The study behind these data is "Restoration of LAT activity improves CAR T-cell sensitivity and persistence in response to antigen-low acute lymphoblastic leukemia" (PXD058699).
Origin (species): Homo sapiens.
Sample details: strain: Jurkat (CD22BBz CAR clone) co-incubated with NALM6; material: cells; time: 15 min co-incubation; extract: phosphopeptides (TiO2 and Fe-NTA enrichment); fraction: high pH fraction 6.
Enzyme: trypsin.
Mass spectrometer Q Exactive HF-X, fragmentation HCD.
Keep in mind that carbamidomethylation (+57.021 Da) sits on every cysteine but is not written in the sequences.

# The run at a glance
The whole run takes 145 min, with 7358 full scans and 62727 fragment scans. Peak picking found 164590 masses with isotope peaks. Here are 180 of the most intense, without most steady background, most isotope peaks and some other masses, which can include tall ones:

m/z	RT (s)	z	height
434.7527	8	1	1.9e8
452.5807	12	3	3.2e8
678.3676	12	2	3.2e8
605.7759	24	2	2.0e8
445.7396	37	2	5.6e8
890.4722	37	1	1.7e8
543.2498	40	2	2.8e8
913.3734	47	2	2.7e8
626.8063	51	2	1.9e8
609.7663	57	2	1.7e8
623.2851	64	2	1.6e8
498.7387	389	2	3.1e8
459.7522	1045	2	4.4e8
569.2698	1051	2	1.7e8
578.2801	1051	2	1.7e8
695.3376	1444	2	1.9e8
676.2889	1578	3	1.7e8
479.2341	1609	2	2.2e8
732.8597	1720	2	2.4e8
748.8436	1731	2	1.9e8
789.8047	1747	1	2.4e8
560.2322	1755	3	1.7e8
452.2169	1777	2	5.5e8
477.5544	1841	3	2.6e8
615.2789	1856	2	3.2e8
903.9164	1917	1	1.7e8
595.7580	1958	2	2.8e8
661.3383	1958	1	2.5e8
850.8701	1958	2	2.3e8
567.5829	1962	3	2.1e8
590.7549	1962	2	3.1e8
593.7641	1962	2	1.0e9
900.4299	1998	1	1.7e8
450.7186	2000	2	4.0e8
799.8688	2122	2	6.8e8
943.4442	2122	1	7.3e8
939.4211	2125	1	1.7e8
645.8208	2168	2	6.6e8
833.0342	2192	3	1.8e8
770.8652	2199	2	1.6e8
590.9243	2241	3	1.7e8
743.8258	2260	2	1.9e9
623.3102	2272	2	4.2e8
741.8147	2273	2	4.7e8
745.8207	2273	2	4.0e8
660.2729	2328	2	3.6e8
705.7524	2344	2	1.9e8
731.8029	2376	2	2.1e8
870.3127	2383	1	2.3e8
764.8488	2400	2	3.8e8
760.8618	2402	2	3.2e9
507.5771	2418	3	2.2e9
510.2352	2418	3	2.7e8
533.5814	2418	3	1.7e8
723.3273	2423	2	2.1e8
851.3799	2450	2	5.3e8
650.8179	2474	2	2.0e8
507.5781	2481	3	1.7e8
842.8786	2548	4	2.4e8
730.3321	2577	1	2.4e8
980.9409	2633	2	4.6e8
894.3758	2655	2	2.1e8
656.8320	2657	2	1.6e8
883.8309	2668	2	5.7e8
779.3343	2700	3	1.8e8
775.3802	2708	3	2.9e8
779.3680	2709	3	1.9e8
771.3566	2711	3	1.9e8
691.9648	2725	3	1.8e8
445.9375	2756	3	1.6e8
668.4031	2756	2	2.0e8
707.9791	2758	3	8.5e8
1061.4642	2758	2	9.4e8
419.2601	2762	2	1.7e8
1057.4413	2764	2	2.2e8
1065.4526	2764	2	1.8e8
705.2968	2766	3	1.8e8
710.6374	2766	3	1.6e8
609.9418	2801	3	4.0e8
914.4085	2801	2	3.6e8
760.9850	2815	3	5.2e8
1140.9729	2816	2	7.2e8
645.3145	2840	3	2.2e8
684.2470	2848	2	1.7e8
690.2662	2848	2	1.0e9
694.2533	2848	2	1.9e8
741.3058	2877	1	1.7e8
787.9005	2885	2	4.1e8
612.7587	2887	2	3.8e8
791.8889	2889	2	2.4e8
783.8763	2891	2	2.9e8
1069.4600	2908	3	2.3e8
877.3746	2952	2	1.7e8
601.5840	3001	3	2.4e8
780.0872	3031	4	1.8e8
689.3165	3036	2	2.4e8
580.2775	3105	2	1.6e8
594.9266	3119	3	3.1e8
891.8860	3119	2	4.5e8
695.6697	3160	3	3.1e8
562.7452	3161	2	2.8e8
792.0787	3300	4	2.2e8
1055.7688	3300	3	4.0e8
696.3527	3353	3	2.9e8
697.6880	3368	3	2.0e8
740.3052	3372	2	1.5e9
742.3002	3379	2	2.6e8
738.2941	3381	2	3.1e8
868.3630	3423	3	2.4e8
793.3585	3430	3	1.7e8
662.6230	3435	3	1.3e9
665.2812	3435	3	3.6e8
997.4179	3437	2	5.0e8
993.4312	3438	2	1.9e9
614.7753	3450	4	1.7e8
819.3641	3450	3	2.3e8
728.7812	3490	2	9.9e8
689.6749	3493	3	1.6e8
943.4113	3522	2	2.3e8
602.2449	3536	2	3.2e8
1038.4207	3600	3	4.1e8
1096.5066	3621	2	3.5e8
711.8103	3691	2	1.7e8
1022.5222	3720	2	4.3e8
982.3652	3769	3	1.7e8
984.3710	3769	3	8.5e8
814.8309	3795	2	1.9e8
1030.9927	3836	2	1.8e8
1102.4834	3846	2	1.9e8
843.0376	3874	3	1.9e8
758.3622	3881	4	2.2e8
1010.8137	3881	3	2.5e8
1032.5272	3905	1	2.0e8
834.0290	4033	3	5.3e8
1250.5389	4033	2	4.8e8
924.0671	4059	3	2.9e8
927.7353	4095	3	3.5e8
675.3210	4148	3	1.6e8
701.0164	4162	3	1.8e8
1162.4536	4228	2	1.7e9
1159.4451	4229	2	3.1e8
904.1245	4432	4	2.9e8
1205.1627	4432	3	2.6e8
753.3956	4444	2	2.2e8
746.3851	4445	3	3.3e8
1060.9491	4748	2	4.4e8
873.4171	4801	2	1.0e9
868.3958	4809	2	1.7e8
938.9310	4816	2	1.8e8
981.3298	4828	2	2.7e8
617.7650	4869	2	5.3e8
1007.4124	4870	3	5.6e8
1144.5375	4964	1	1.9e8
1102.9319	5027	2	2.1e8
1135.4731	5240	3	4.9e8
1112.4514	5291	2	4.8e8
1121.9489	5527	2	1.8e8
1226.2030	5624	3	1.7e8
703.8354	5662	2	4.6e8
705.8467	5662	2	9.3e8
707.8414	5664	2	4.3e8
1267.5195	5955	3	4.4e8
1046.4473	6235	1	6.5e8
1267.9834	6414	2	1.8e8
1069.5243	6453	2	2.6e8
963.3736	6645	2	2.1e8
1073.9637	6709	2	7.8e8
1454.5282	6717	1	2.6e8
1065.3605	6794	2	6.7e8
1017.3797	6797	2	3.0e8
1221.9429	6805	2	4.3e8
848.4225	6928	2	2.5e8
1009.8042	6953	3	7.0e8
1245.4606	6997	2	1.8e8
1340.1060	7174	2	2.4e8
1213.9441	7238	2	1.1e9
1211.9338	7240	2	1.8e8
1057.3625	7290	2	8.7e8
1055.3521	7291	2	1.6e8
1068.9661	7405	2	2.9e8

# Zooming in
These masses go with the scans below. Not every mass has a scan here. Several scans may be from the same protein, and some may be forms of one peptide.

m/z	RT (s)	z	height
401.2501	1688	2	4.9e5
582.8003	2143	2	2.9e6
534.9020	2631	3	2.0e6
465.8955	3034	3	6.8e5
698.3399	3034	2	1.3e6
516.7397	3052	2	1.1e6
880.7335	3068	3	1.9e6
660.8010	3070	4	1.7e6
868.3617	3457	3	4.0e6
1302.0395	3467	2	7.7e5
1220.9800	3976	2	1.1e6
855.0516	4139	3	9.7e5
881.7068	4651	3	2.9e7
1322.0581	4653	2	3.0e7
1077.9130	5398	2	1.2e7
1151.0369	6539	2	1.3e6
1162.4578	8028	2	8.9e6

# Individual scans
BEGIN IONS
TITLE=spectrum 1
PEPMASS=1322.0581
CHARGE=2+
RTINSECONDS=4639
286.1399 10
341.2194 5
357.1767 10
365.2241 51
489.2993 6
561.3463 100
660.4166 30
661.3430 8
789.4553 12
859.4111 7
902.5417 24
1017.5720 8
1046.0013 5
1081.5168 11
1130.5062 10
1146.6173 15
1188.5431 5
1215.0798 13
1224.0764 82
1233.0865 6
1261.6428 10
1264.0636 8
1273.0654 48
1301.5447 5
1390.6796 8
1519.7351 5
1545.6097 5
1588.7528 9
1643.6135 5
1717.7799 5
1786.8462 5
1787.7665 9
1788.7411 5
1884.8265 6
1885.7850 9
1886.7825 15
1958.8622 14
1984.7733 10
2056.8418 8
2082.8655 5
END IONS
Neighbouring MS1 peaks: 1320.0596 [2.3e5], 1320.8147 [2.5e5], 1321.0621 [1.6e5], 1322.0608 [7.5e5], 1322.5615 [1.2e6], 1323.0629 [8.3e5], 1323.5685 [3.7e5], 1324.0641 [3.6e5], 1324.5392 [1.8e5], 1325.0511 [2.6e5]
Interpreted peaks: b3 286.1399, b4 357.1767, y3 365.2241, b5 489.2993, y5 561.3463, y6 660.4166, b7 661.3430, y7 789.4553, b9-H3PO4 859.4111, y8 902.5417, y9 1017.5720, y20-H3PO4^2 1130.5062, y10 1146.6173, y11 1261.6428, parent-H3PO4^2 1273.0654, y12 1390.6796, y13 1519.7351, y14-H3PO4 1588.7528, b15-H3PO4 1643.6135, y15-H3PO4 1717.7799, b18-H3PO4 1984.7733, y18-H3PO4 2056.8418
Match: VADAK(+4)GDS(ph)ES(ph)EEDEDLEVPVPSR(+6) [high, 99%]
From: cAMP-dependent protein kinase type II-alpha regulatory subunit (PRKAR2A, P13861)

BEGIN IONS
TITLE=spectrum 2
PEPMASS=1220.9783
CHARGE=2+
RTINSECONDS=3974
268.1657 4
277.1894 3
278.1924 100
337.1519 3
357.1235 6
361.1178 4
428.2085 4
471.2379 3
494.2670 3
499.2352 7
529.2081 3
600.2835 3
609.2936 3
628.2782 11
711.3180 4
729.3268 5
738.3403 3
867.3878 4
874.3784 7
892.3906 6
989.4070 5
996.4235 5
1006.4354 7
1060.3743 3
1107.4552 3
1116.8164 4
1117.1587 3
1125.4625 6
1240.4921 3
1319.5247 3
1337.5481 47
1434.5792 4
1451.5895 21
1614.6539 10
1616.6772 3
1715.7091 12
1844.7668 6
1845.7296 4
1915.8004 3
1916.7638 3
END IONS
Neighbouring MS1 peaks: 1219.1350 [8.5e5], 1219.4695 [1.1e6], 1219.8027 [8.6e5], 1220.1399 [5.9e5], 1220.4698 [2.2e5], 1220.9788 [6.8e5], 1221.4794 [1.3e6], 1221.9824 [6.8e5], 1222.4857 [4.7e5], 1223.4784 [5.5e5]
Interpreted peaks: b3-H3PO4 268.1657, y2 278.1924, int CAE 361.1178, y4 494.2670, b5-H3PO4 499.2352, y5 609.2936, b6-H3PO4 628.2782, b7-H3PO4 729.3268, y6 738.3403, y7 867.3878, b8-H3PO4 892.3906, y8 996.4235, b9-H3PO4 1006.4354, y9-H2O 1107.4552, y9 1125.4625, y10 1240.4921, y11-H2O 1319.5247, y11 1337.5481, y12-NH3 1434.5792, y12 1451.5895, y13 1614.6539, y14 1715.7091, y16 1915.8004
Match: VS(ph)VCAETYNPDEEEEDTDPR(+6) [high, 99%]
From: cAMP-dependent protein kinase type II-alpha regulatory subunit (PRKAR2A, P13861)

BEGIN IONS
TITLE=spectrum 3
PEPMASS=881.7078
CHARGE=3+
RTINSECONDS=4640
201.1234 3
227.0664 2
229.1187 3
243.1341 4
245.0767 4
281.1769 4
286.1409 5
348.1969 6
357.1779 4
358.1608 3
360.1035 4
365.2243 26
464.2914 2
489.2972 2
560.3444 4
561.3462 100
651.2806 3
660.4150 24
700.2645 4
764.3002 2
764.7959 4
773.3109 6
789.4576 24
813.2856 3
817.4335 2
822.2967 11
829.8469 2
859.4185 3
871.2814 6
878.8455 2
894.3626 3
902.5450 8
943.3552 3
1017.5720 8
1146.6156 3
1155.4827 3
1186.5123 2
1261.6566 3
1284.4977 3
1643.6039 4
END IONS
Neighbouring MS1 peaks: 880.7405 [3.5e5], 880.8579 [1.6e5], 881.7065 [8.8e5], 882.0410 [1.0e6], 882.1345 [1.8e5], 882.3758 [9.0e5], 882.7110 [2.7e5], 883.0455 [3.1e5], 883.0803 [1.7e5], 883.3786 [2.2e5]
The same neutral mass as scan 1, at another charge and at about the same time. Recurring here: that scan's b5, y3, y5, y6, y7, y8, y9 and y10.
Interpreted peaks: int DL-CO 201.1234, int ED-H2O 227.0664, int DL 229.1187, int LE 243.1341, int ED 245.0767, y5^2 281.1769, b3 286.1409, y3-NH3 348.1969, b4 357.1779, int EDL 358.1608, int DED 360.1035, y3 365.2243, y4 464.2914, b5 489.2972, y5 561.3462, y6 660.4150, b13-H3PO4^2 700.2645, b14-H3PO4^2 764.7959, y7 789.4576, b15-H3PO4^2 822.2967, b9-H3PO4 859.4185, b15^2 871.2814, b16-H3PO4^2 878.8455, y8 902.5450, b17-H3PO4^2 943.3552, y9 1017.5720, y10 1146.6156, b12-H3PO4 1284.4977, b15-H3PO4 1643.6039
Match: VADAK(+4)GDS(ph)ES(ph)EEDEDLEVPVPSR(+6) [high, 99%]
From: cAMP-dependent protein kinase type II-alpha regulatory subunit (PRKAR2A, P13861)

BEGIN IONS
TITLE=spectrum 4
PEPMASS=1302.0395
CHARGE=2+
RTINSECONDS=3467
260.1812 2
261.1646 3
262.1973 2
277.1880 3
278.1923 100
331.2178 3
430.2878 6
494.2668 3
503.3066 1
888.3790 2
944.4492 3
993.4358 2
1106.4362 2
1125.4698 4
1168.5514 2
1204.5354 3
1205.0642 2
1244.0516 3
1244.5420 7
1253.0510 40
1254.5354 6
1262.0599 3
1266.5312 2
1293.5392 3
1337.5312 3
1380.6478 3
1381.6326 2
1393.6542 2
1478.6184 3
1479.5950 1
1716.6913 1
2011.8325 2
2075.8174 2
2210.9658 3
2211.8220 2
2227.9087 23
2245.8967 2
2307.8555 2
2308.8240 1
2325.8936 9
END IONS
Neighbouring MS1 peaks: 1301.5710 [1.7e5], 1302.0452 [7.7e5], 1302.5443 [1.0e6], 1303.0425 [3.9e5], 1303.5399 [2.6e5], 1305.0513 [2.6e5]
Relative to scan 2, the neutral mass is about 162.12 Da heavier. Recurring here: that scan's y2, y4, y9 and y11.
Interpreted peaks: y2-H2O 260.1812, y2-NH3 261.1646, b2 262.1973, y2 278.1923, b3-H3PO4 331.2178, b4-H3PO4 430.2878, y4 494.2668, b7 888.3790, y9 1125.4698, b10-H3PO4 1168.5514, parent-H3PO4^2 1253.0510, b10 1266.5312, parent-NH3^2 1293.5392, y11 1337.5312, b12-H3PO4 1380.6478, b12 1478.6184, b17-H3PO4 2011.8325, y17 2075.8174, b19-H3PO4 2227.9087, b19-H2O 2307.8555, b19 2325.8936
Match: R(+6)VS(ph)VCAETYNPDEEEEDTDPR(+6) [fairly high, 90%]
From: cAMP-dependent protein kinase type II-alpha regulatory subunit (PRKAR2A, P13861)

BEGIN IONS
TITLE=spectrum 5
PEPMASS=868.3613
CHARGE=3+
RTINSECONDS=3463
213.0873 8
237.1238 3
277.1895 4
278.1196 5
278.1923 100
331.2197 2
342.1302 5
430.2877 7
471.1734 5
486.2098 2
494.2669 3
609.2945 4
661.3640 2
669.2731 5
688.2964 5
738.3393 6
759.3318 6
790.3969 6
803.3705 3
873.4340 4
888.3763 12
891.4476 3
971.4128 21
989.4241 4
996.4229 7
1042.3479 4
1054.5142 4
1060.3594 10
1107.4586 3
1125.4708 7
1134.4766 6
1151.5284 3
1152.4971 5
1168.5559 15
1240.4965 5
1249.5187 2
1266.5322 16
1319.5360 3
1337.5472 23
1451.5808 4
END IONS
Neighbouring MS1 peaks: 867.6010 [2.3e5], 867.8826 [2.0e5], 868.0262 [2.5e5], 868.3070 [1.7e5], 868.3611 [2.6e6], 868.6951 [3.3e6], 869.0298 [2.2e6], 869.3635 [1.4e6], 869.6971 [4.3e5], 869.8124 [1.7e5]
The same neutral mass as scan 4, at another charge and at about the same time. Recurring here: scan 4's b7, b10, y2, y4, y9 and y11.
Interpreted peaks: int PD 213.0873, y2 278.1923, b3-H3PO4 331.2197, int PDE 342.1302, b4-H3PO4 430.2877, int PDEE 471.1734, b8-H2O^2 486.2098, y4 494.2669, y5 609.2945, y11^2 669.2731, b5 688.2964, y6 738.3393, b6 759.3318, b7-H3PO4 790.3969, b7 888.3763, b8-H3PO4 891.4476, b8-H2O 971.4128, b8 989.4241, y8 996.4229, b9-H3PO4 1054.5142, y9-H2O 1107.4586, y9 1125.4708, b9-H2O 1134.4766, b9 1152.4971, b10-H3PO4 1168.5559, y10 1240.4965, b10 1266.5322, y11-H2O 1319.5360, y11 1337.5472, y12 1451.5808
Match: R(+6)VS(ph)VCAETYNPDEEEEDTDPR(+6) [high, 99%]
From: cAMP-dependent protein kinase type II-alpha regulatory subunit (PRKAR2A, P13861)

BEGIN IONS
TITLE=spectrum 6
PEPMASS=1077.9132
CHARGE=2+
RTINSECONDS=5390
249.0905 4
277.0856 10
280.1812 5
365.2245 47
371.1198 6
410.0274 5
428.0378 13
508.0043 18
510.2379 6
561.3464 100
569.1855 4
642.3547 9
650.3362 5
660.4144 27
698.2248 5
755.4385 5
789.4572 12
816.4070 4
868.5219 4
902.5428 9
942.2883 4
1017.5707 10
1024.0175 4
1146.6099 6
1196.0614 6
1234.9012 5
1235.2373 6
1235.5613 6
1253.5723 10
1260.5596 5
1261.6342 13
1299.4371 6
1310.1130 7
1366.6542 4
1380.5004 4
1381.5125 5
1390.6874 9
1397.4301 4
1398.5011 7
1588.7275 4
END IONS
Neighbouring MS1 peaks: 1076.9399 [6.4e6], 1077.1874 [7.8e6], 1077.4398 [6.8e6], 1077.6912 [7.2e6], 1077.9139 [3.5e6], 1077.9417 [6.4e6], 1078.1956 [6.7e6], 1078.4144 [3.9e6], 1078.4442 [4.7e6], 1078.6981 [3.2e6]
Compared with scan 3, this peptide measures about 488.29 Da lighter. Shared peaks include that scan's y3, y5, y6, y7, y8, y9 and y10.
Interpreted peaks: y3 365.2245, b4-H3PO4 371.1198, y5 561.3464, y6 660.4144, y7 789.4572, y8 902.5428, y9 1017.5707, y10 1146.6099, y11 1261.6342, y12 1390.6874, b12-H3PO4 1397.4301
Match: GDS(ph)ES(ph)EEDEDLEVPVPSR(+6) [high, 99%]
From: cAMP-dependent protein kinase type II-alpha regulatory subunit (PRKAR2A, P13861)

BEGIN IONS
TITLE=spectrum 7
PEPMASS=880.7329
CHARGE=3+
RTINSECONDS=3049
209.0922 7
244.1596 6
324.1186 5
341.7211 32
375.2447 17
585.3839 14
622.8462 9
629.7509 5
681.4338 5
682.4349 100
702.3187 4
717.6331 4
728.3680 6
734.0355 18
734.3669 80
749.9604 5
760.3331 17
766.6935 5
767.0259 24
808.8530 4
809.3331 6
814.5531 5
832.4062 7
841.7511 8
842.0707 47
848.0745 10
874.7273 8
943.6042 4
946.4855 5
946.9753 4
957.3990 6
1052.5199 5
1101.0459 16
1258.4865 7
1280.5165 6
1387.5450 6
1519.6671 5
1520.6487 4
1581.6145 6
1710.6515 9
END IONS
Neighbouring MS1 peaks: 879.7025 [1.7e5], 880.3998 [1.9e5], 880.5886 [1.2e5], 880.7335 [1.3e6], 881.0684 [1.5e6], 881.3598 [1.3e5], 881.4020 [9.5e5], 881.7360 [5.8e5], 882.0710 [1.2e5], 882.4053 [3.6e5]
Interpreted peaks: b2-H2O 209.0922, b3-H2O 324.1186, y6^2 341.7211, y3 375.2447, y5 585.3839, y11^2 622.8462, y6 682.4349, int PPDDR(+6)D 702.3187, y20^3 767.0259, y7 814.5531, parent-H3PO4^3 848.0745, parent-H2O^3 874.7273, y8 943.6042, y17-H3PO4^2 946.4855, y19-H3PO4^2 1052.5199, y20-H3PO4^2 1101.0459
Match: EPDPPDDR(+6)DAS(ph)DGEDEK(+4)PPLPPR(+6) [fairly high, 90%]
From: Phosphatidylinositol 3,4,5-trisphosphate 5-phosphatase 2 (INPPL1, O15357)

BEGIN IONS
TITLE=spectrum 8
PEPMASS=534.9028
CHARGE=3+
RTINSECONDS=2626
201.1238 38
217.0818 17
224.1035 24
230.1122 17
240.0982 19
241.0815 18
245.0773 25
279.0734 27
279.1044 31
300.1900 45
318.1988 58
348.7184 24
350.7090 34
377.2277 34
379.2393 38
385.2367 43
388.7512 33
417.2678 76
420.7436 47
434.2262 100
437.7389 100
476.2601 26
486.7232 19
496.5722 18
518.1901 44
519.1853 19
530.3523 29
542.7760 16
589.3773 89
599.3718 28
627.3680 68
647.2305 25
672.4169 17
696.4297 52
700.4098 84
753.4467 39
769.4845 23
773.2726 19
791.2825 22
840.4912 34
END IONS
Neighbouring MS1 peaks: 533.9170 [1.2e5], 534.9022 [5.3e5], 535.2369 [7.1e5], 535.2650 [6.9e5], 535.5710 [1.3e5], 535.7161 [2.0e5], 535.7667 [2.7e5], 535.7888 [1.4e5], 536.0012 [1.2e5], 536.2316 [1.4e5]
Interpreted peaks: int ES 217.0818, a2 230.1122, b2-H2O 240.0982, b2-NH3 241.0815, int DE 245.0773, y5-H3PO4^2 300.1900, y2 318.1988, y6-H3PO4^2 348.7184, y7-H3PO4^2 377.2277, y3 417.2678, y8-H3PO4^2 420.7436, b4-H2O 518.1901, y4 530.3523, y10-H3PO4^2 542.7760, y5-H3PO4 599.3718, b5-H2O 647.2305, y6-H3PO4 696.4297, y7-H3PO4 753.4467, b7-H2O 791.2825, y8-H3PO4 840.4912
Match: QEYDESGPS(ph)IVHR(+6) [high, 99%]
From: Actin, cytoplasmic 2 (ACTG1, P63261) (or a close relative)

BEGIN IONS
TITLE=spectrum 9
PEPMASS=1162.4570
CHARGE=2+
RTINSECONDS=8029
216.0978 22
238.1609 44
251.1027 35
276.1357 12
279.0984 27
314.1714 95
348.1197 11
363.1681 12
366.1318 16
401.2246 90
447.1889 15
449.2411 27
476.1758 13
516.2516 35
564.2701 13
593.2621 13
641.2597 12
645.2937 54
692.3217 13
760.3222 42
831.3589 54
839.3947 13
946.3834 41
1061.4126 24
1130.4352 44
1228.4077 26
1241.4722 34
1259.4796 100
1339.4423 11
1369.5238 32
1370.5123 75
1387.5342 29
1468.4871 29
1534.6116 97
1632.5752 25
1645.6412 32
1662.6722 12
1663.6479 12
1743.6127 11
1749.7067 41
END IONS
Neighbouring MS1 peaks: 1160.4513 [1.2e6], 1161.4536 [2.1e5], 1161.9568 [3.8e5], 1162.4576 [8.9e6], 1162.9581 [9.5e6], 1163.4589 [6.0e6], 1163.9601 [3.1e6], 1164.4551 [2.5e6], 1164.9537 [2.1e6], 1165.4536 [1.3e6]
Interpreted peaks: nothing assigned
Match: none found

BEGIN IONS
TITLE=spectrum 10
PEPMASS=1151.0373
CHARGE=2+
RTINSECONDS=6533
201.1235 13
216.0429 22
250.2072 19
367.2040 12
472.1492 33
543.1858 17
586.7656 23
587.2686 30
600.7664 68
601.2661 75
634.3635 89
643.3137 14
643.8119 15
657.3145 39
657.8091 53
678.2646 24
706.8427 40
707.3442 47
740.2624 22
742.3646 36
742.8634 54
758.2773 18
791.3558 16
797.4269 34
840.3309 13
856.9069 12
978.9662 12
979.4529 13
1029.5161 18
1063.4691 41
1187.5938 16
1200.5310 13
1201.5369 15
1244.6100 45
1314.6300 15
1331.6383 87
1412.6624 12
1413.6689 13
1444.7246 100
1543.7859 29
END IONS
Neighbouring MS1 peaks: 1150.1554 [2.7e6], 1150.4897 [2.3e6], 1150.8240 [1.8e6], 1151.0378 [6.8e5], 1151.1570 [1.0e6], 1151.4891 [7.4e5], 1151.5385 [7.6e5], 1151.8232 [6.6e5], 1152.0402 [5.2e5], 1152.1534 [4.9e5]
Interpreted peaks: a2 201.1235, imm(Y(ph)) 216.0429, y3 367.2040, b3 472.1492, b4 543.1858, y6 634.3635, y13-H2O^2 657.3145, y13-NH3^2 657.8091, b6-H2O 740.2624, b6 758.2773, y7 797.4269, y9 1029.5161, y11 1187.5938, y12 1244.6100, y13 1331.6383, y14 1444.7246, y15 1543.7859
Match: DLY(ph)ANTVLSGGTTMYPGIADR(+6) [high, 99%]
From: Actin, cytoplasmic 2 (ACTG1, P63261) (or a close relative)

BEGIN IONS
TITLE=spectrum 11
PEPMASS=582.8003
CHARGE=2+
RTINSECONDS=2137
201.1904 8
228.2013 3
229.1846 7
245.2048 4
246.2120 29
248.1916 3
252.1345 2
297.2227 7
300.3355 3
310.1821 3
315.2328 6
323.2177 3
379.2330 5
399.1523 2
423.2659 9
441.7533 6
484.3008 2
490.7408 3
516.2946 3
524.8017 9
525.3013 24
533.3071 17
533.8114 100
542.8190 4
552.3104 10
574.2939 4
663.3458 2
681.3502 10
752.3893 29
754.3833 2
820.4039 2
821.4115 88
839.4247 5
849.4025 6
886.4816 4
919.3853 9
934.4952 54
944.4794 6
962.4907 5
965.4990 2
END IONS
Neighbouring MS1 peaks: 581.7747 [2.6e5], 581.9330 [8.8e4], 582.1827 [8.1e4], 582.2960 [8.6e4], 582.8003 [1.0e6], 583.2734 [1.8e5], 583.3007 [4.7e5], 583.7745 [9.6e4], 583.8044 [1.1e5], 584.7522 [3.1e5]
Interpreted peaks: b2-H2O 228.2013, b2-NH3 229.1846, b2 246.2120, y2 310.1821, b3-H3PO4 315.2328, y3 423.2659, parent-H3PO4^2 533.8114, y4 552.3104, y5-H2O 663.3458, y5 681.3502, y6 752.3893, y7-H3PO4 821.4115, b8-H3PO4 886.4816, y7 919.3853, y8-H3PO4 934.4952
Match: K(+4)LS(ph)AEELER(+6) [high, 99%]
From: Pre-mRNA-splicing factor CWC25 homolog (CWC25, Q9NXE8)

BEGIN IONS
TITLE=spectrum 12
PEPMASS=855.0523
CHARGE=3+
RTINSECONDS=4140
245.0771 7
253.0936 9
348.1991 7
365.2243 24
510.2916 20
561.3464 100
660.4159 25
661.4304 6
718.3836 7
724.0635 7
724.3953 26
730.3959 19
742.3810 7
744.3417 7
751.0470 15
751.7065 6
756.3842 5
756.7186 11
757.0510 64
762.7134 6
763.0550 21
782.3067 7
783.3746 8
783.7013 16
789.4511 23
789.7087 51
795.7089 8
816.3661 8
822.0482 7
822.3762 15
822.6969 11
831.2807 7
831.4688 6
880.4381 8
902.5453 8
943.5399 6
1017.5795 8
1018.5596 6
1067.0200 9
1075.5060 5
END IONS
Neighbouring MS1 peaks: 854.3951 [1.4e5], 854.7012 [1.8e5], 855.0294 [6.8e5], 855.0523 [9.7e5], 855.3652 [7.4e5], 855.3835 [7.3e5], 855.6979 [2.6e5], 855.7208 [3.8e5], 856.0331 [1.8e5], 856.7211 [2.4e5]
Interpreted peaks: y3-NH3 348.1991, y3 365.2243, y5 561.3464, y6 660.4159, b15-H3PO4^2 782.3067, y7 789.4511, y8 902.5453, y9 1017.5795
Match: VADAK(+4)GDS(ph)ESEEDEDLEVPVPSR(+6) [low, 45%] or VADAK(+4)GDSES(ph)EEDEDLEVPVPSR(+6) [low, 45%]
Positional isomers that this scan does not fully resolve.
From: cAMP-dependent protein kinase type II-alpha regulatory subunit (PRKAR2A, P13861)

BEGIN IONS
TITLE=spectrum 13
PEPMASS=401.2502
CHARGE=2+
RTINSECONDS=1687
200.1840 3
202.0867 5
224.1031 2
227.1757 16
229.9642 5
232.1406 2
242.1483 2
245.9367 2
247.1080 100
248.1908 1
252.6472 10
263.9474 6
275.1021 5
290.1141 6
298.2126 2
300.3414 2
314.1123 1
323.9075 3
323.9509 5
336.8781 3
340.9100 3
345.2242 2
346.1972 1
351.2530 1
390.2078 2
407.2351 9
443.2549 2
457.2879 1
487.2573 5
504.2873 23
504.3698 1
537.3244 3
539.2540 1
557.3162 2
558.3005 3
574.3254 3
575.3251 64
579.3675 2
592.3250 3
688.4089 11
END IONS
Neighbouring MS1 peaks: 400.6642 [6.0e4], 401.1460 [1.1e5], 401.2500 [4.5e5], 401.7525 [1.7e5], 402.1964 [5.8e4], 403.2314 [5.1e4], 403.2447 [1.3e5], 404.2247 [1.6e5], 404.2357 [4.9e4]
Interpreted peaks: b2 227.1757, y4^2 252.6472, b3 298.2126, y3-NH3 390.2078, y3 407.2351, y4-NH3 487.2573, y4 504.2873, y5-H2O 557.3162, y5-NH3 558.3005, y5 575.3251, y6 688.4089
Match: IIAPPER(+6) [high, 98%]
From: Actin, cytoplasmic 2 (ACTG1, P63261) (or a close relative)

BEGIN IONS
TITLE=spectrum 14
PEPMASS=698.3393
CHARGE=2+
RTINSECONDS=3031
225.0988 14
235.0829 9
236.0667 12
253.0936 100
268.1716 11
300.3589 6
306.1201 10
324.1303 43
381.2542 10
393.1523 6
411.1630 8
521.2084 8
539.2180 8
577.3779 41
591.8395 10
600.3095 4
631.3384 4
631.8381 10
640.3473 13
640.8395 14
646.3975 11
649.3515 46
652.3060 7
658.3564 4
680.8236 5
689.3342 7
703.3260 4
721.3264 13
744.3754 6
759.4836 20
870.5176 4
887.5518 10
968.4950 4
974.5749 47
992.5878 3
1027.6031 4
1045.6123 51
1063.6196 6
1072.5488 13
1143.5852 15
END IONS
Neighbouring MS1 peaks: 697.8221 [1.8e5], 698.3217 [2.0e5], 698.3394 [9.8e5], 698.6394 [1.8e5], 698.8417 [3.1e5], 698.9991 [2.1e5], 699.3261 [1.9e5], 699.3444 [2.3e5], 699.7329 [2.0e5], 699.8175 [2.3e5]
Interpreted peaks: a2 225.0988, b2-H2O 235.0829, b2 253.0936, y2 268.1716, b3-H2O 306.1201, b3 324.1303, y3 381.2542, b4-H2O 393.1523, b4 411.1630, b5-H2O 521.2084, b5 539.2180, y5 577.3779, y11-H3PO4^2 591.8395, y6-H3PO4 646.3975, parent-H3PO4^2 649.3515, b6 652.3060, parent-H2O^2 689.3342, b7-H3PO4 721.3264, y6 744.3754, y7-H3PO4 759.4836, y8-NH3 968.4950, y9-H3PO4 974.5749, y10-H3PO4 1045.6123, y9 1072.5488, y10 1143.5852
Match: DHASQLS(ph)PVLSR(+6) [high, 99%]
From: Zinc finger CCCH domain-containing protein 3 (ZC3H3, Q8IXZ2)

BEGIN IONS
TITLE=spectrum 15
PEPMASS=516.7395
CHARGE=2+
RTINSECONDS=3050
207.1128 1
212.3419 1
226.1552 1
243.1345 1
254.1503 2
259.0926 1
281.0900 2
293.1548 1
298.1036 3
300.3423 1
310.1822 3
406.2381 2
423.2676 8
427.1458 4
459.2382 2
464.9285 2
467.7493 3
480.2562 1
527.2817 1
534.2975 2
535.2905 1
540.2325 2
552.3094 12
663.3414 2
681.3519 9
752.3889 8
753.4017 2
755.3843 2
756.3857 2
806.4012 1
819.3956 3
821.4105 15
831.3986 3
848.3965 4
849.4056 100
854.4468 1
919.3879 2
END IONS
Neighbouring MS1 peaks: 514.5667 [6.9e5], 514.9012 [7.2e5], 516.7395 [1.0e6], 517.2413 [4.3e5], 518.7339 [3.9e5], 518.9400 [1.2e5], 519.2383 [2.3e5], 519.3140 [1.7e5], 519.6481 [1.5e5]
Against scan 11, this peptide measures about 132.12 Da lighter. Recurring here: scan 11's y2, y3, y4, y5, y6 and y7.
Interpreted peaks: b3-H3PO4 254.1503, b2 281.0900, y2-NH3 293.1548, y2 310.1822, y3-NH3 406.2381, y3 423.2676, parent-H3PO4^2 467.7493, y4-H2O 534.2975, y4 552.3094, y5-H2O 663.3414, y5 681.3519, y6 752.3889, y7-H3PO4 821.4105, y7 919.3879
Match: LS(ph)AEELER(+6) [high, 99%]
From: Pre-mRNA-splicing factor CWC25 homolog (CWC25, Q9NXE8)

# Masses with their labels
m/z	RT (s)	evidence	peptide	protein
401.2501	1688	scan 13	IIAPPER(+6)	ACTG1 (or a close relative)
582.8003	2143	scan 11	K(+4)LS(ph)AEELER(+6)	CWC25
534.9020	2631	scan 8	QEYDESGPS(ph)IVHR(+6)	ACTG1 (or a close relative)
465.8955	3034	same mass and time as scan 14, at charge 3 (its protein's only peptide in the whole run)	DHASQLS(ph)PVLSR(+6)	ZC3H3 (rests on one peptide)
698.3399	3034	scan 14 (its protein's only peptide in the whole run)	DHASQLS(ph)PVLSR(+6)	ZC3H3 (rests on one peptide)
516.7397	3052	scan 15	LS(ph)AEELER(+6)	CWC25
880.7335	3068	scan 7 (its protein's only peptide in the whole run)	EPDPPDDR(+6)DAS(ph)DGEDEK(+4)PPLPPR(+6)	INPPL1 (rests on one peptide)
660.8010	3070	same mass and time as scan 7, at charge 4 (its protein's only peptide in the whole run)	EPDPPDDR(+6)DAS(ph)DGEDEK(+4)PPLPPR(+6)	INPPL1 (rests on one peptide)
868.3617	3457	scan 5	R(+6)VS(ph)VCAETYNPDEEEEDTDPR(+6)	PRKAR2A
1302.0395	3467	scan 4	R(+6)VS(ph)VCAETYNPDEEEEDTDPR(+6)	PRKAR2A
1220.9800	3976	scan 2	VS(ph)VCAETYNPDEEEEDTDPR(+6)	PRKAR2A
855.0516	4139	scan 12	VADAK(+4)GDS(ph)ESEEDEDLEVPVPSR(+6) (site uncertain)	PRKAR2A
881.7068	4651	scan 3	VADAK(+4)GDS(ph)ES(ph)EEDEDLEVPVPSR(+6)	PRKAR2A
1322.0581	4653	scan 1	VADAK(+4)GDS(ph)ES(ph)EEDEDLEVPVPSR(+6)	PRKAR2A
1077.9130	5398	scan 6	GDS(ph)ES(ph)EEDEDLEVPVPSR(+6)	PRKAR2A
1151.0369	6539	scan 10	DLY(ph)ANTVLSGGTTMYPGIADR(+6)	ACTG1 (or a close relative)
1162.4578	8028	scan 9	no label	-

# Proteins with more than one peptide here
- Scans 1, 2, 3, 4, 5, 6 and 12: 4 peptides of cAMP-dependent protein kinase type II-alpha regulatory subunit (PRKAR2A, P13861). These scans cover residues 71-93 and 97-117 of its 404 residues.
- Scans 8, 10 and 13: 3 peptides of Actin, cytoplasmic 2 (ACTG1, P63261). These scans cover residues 292-312, 329-335 and 360-372 of its 375 residues. Each could also come from a close relative.
- Scans 11 and 15: 2 peptides of Pre-mRNA-splicing factor CWC25 homolog (CWC25, Q9NXE8). These scans cover residues 335-343 of its 425 residues.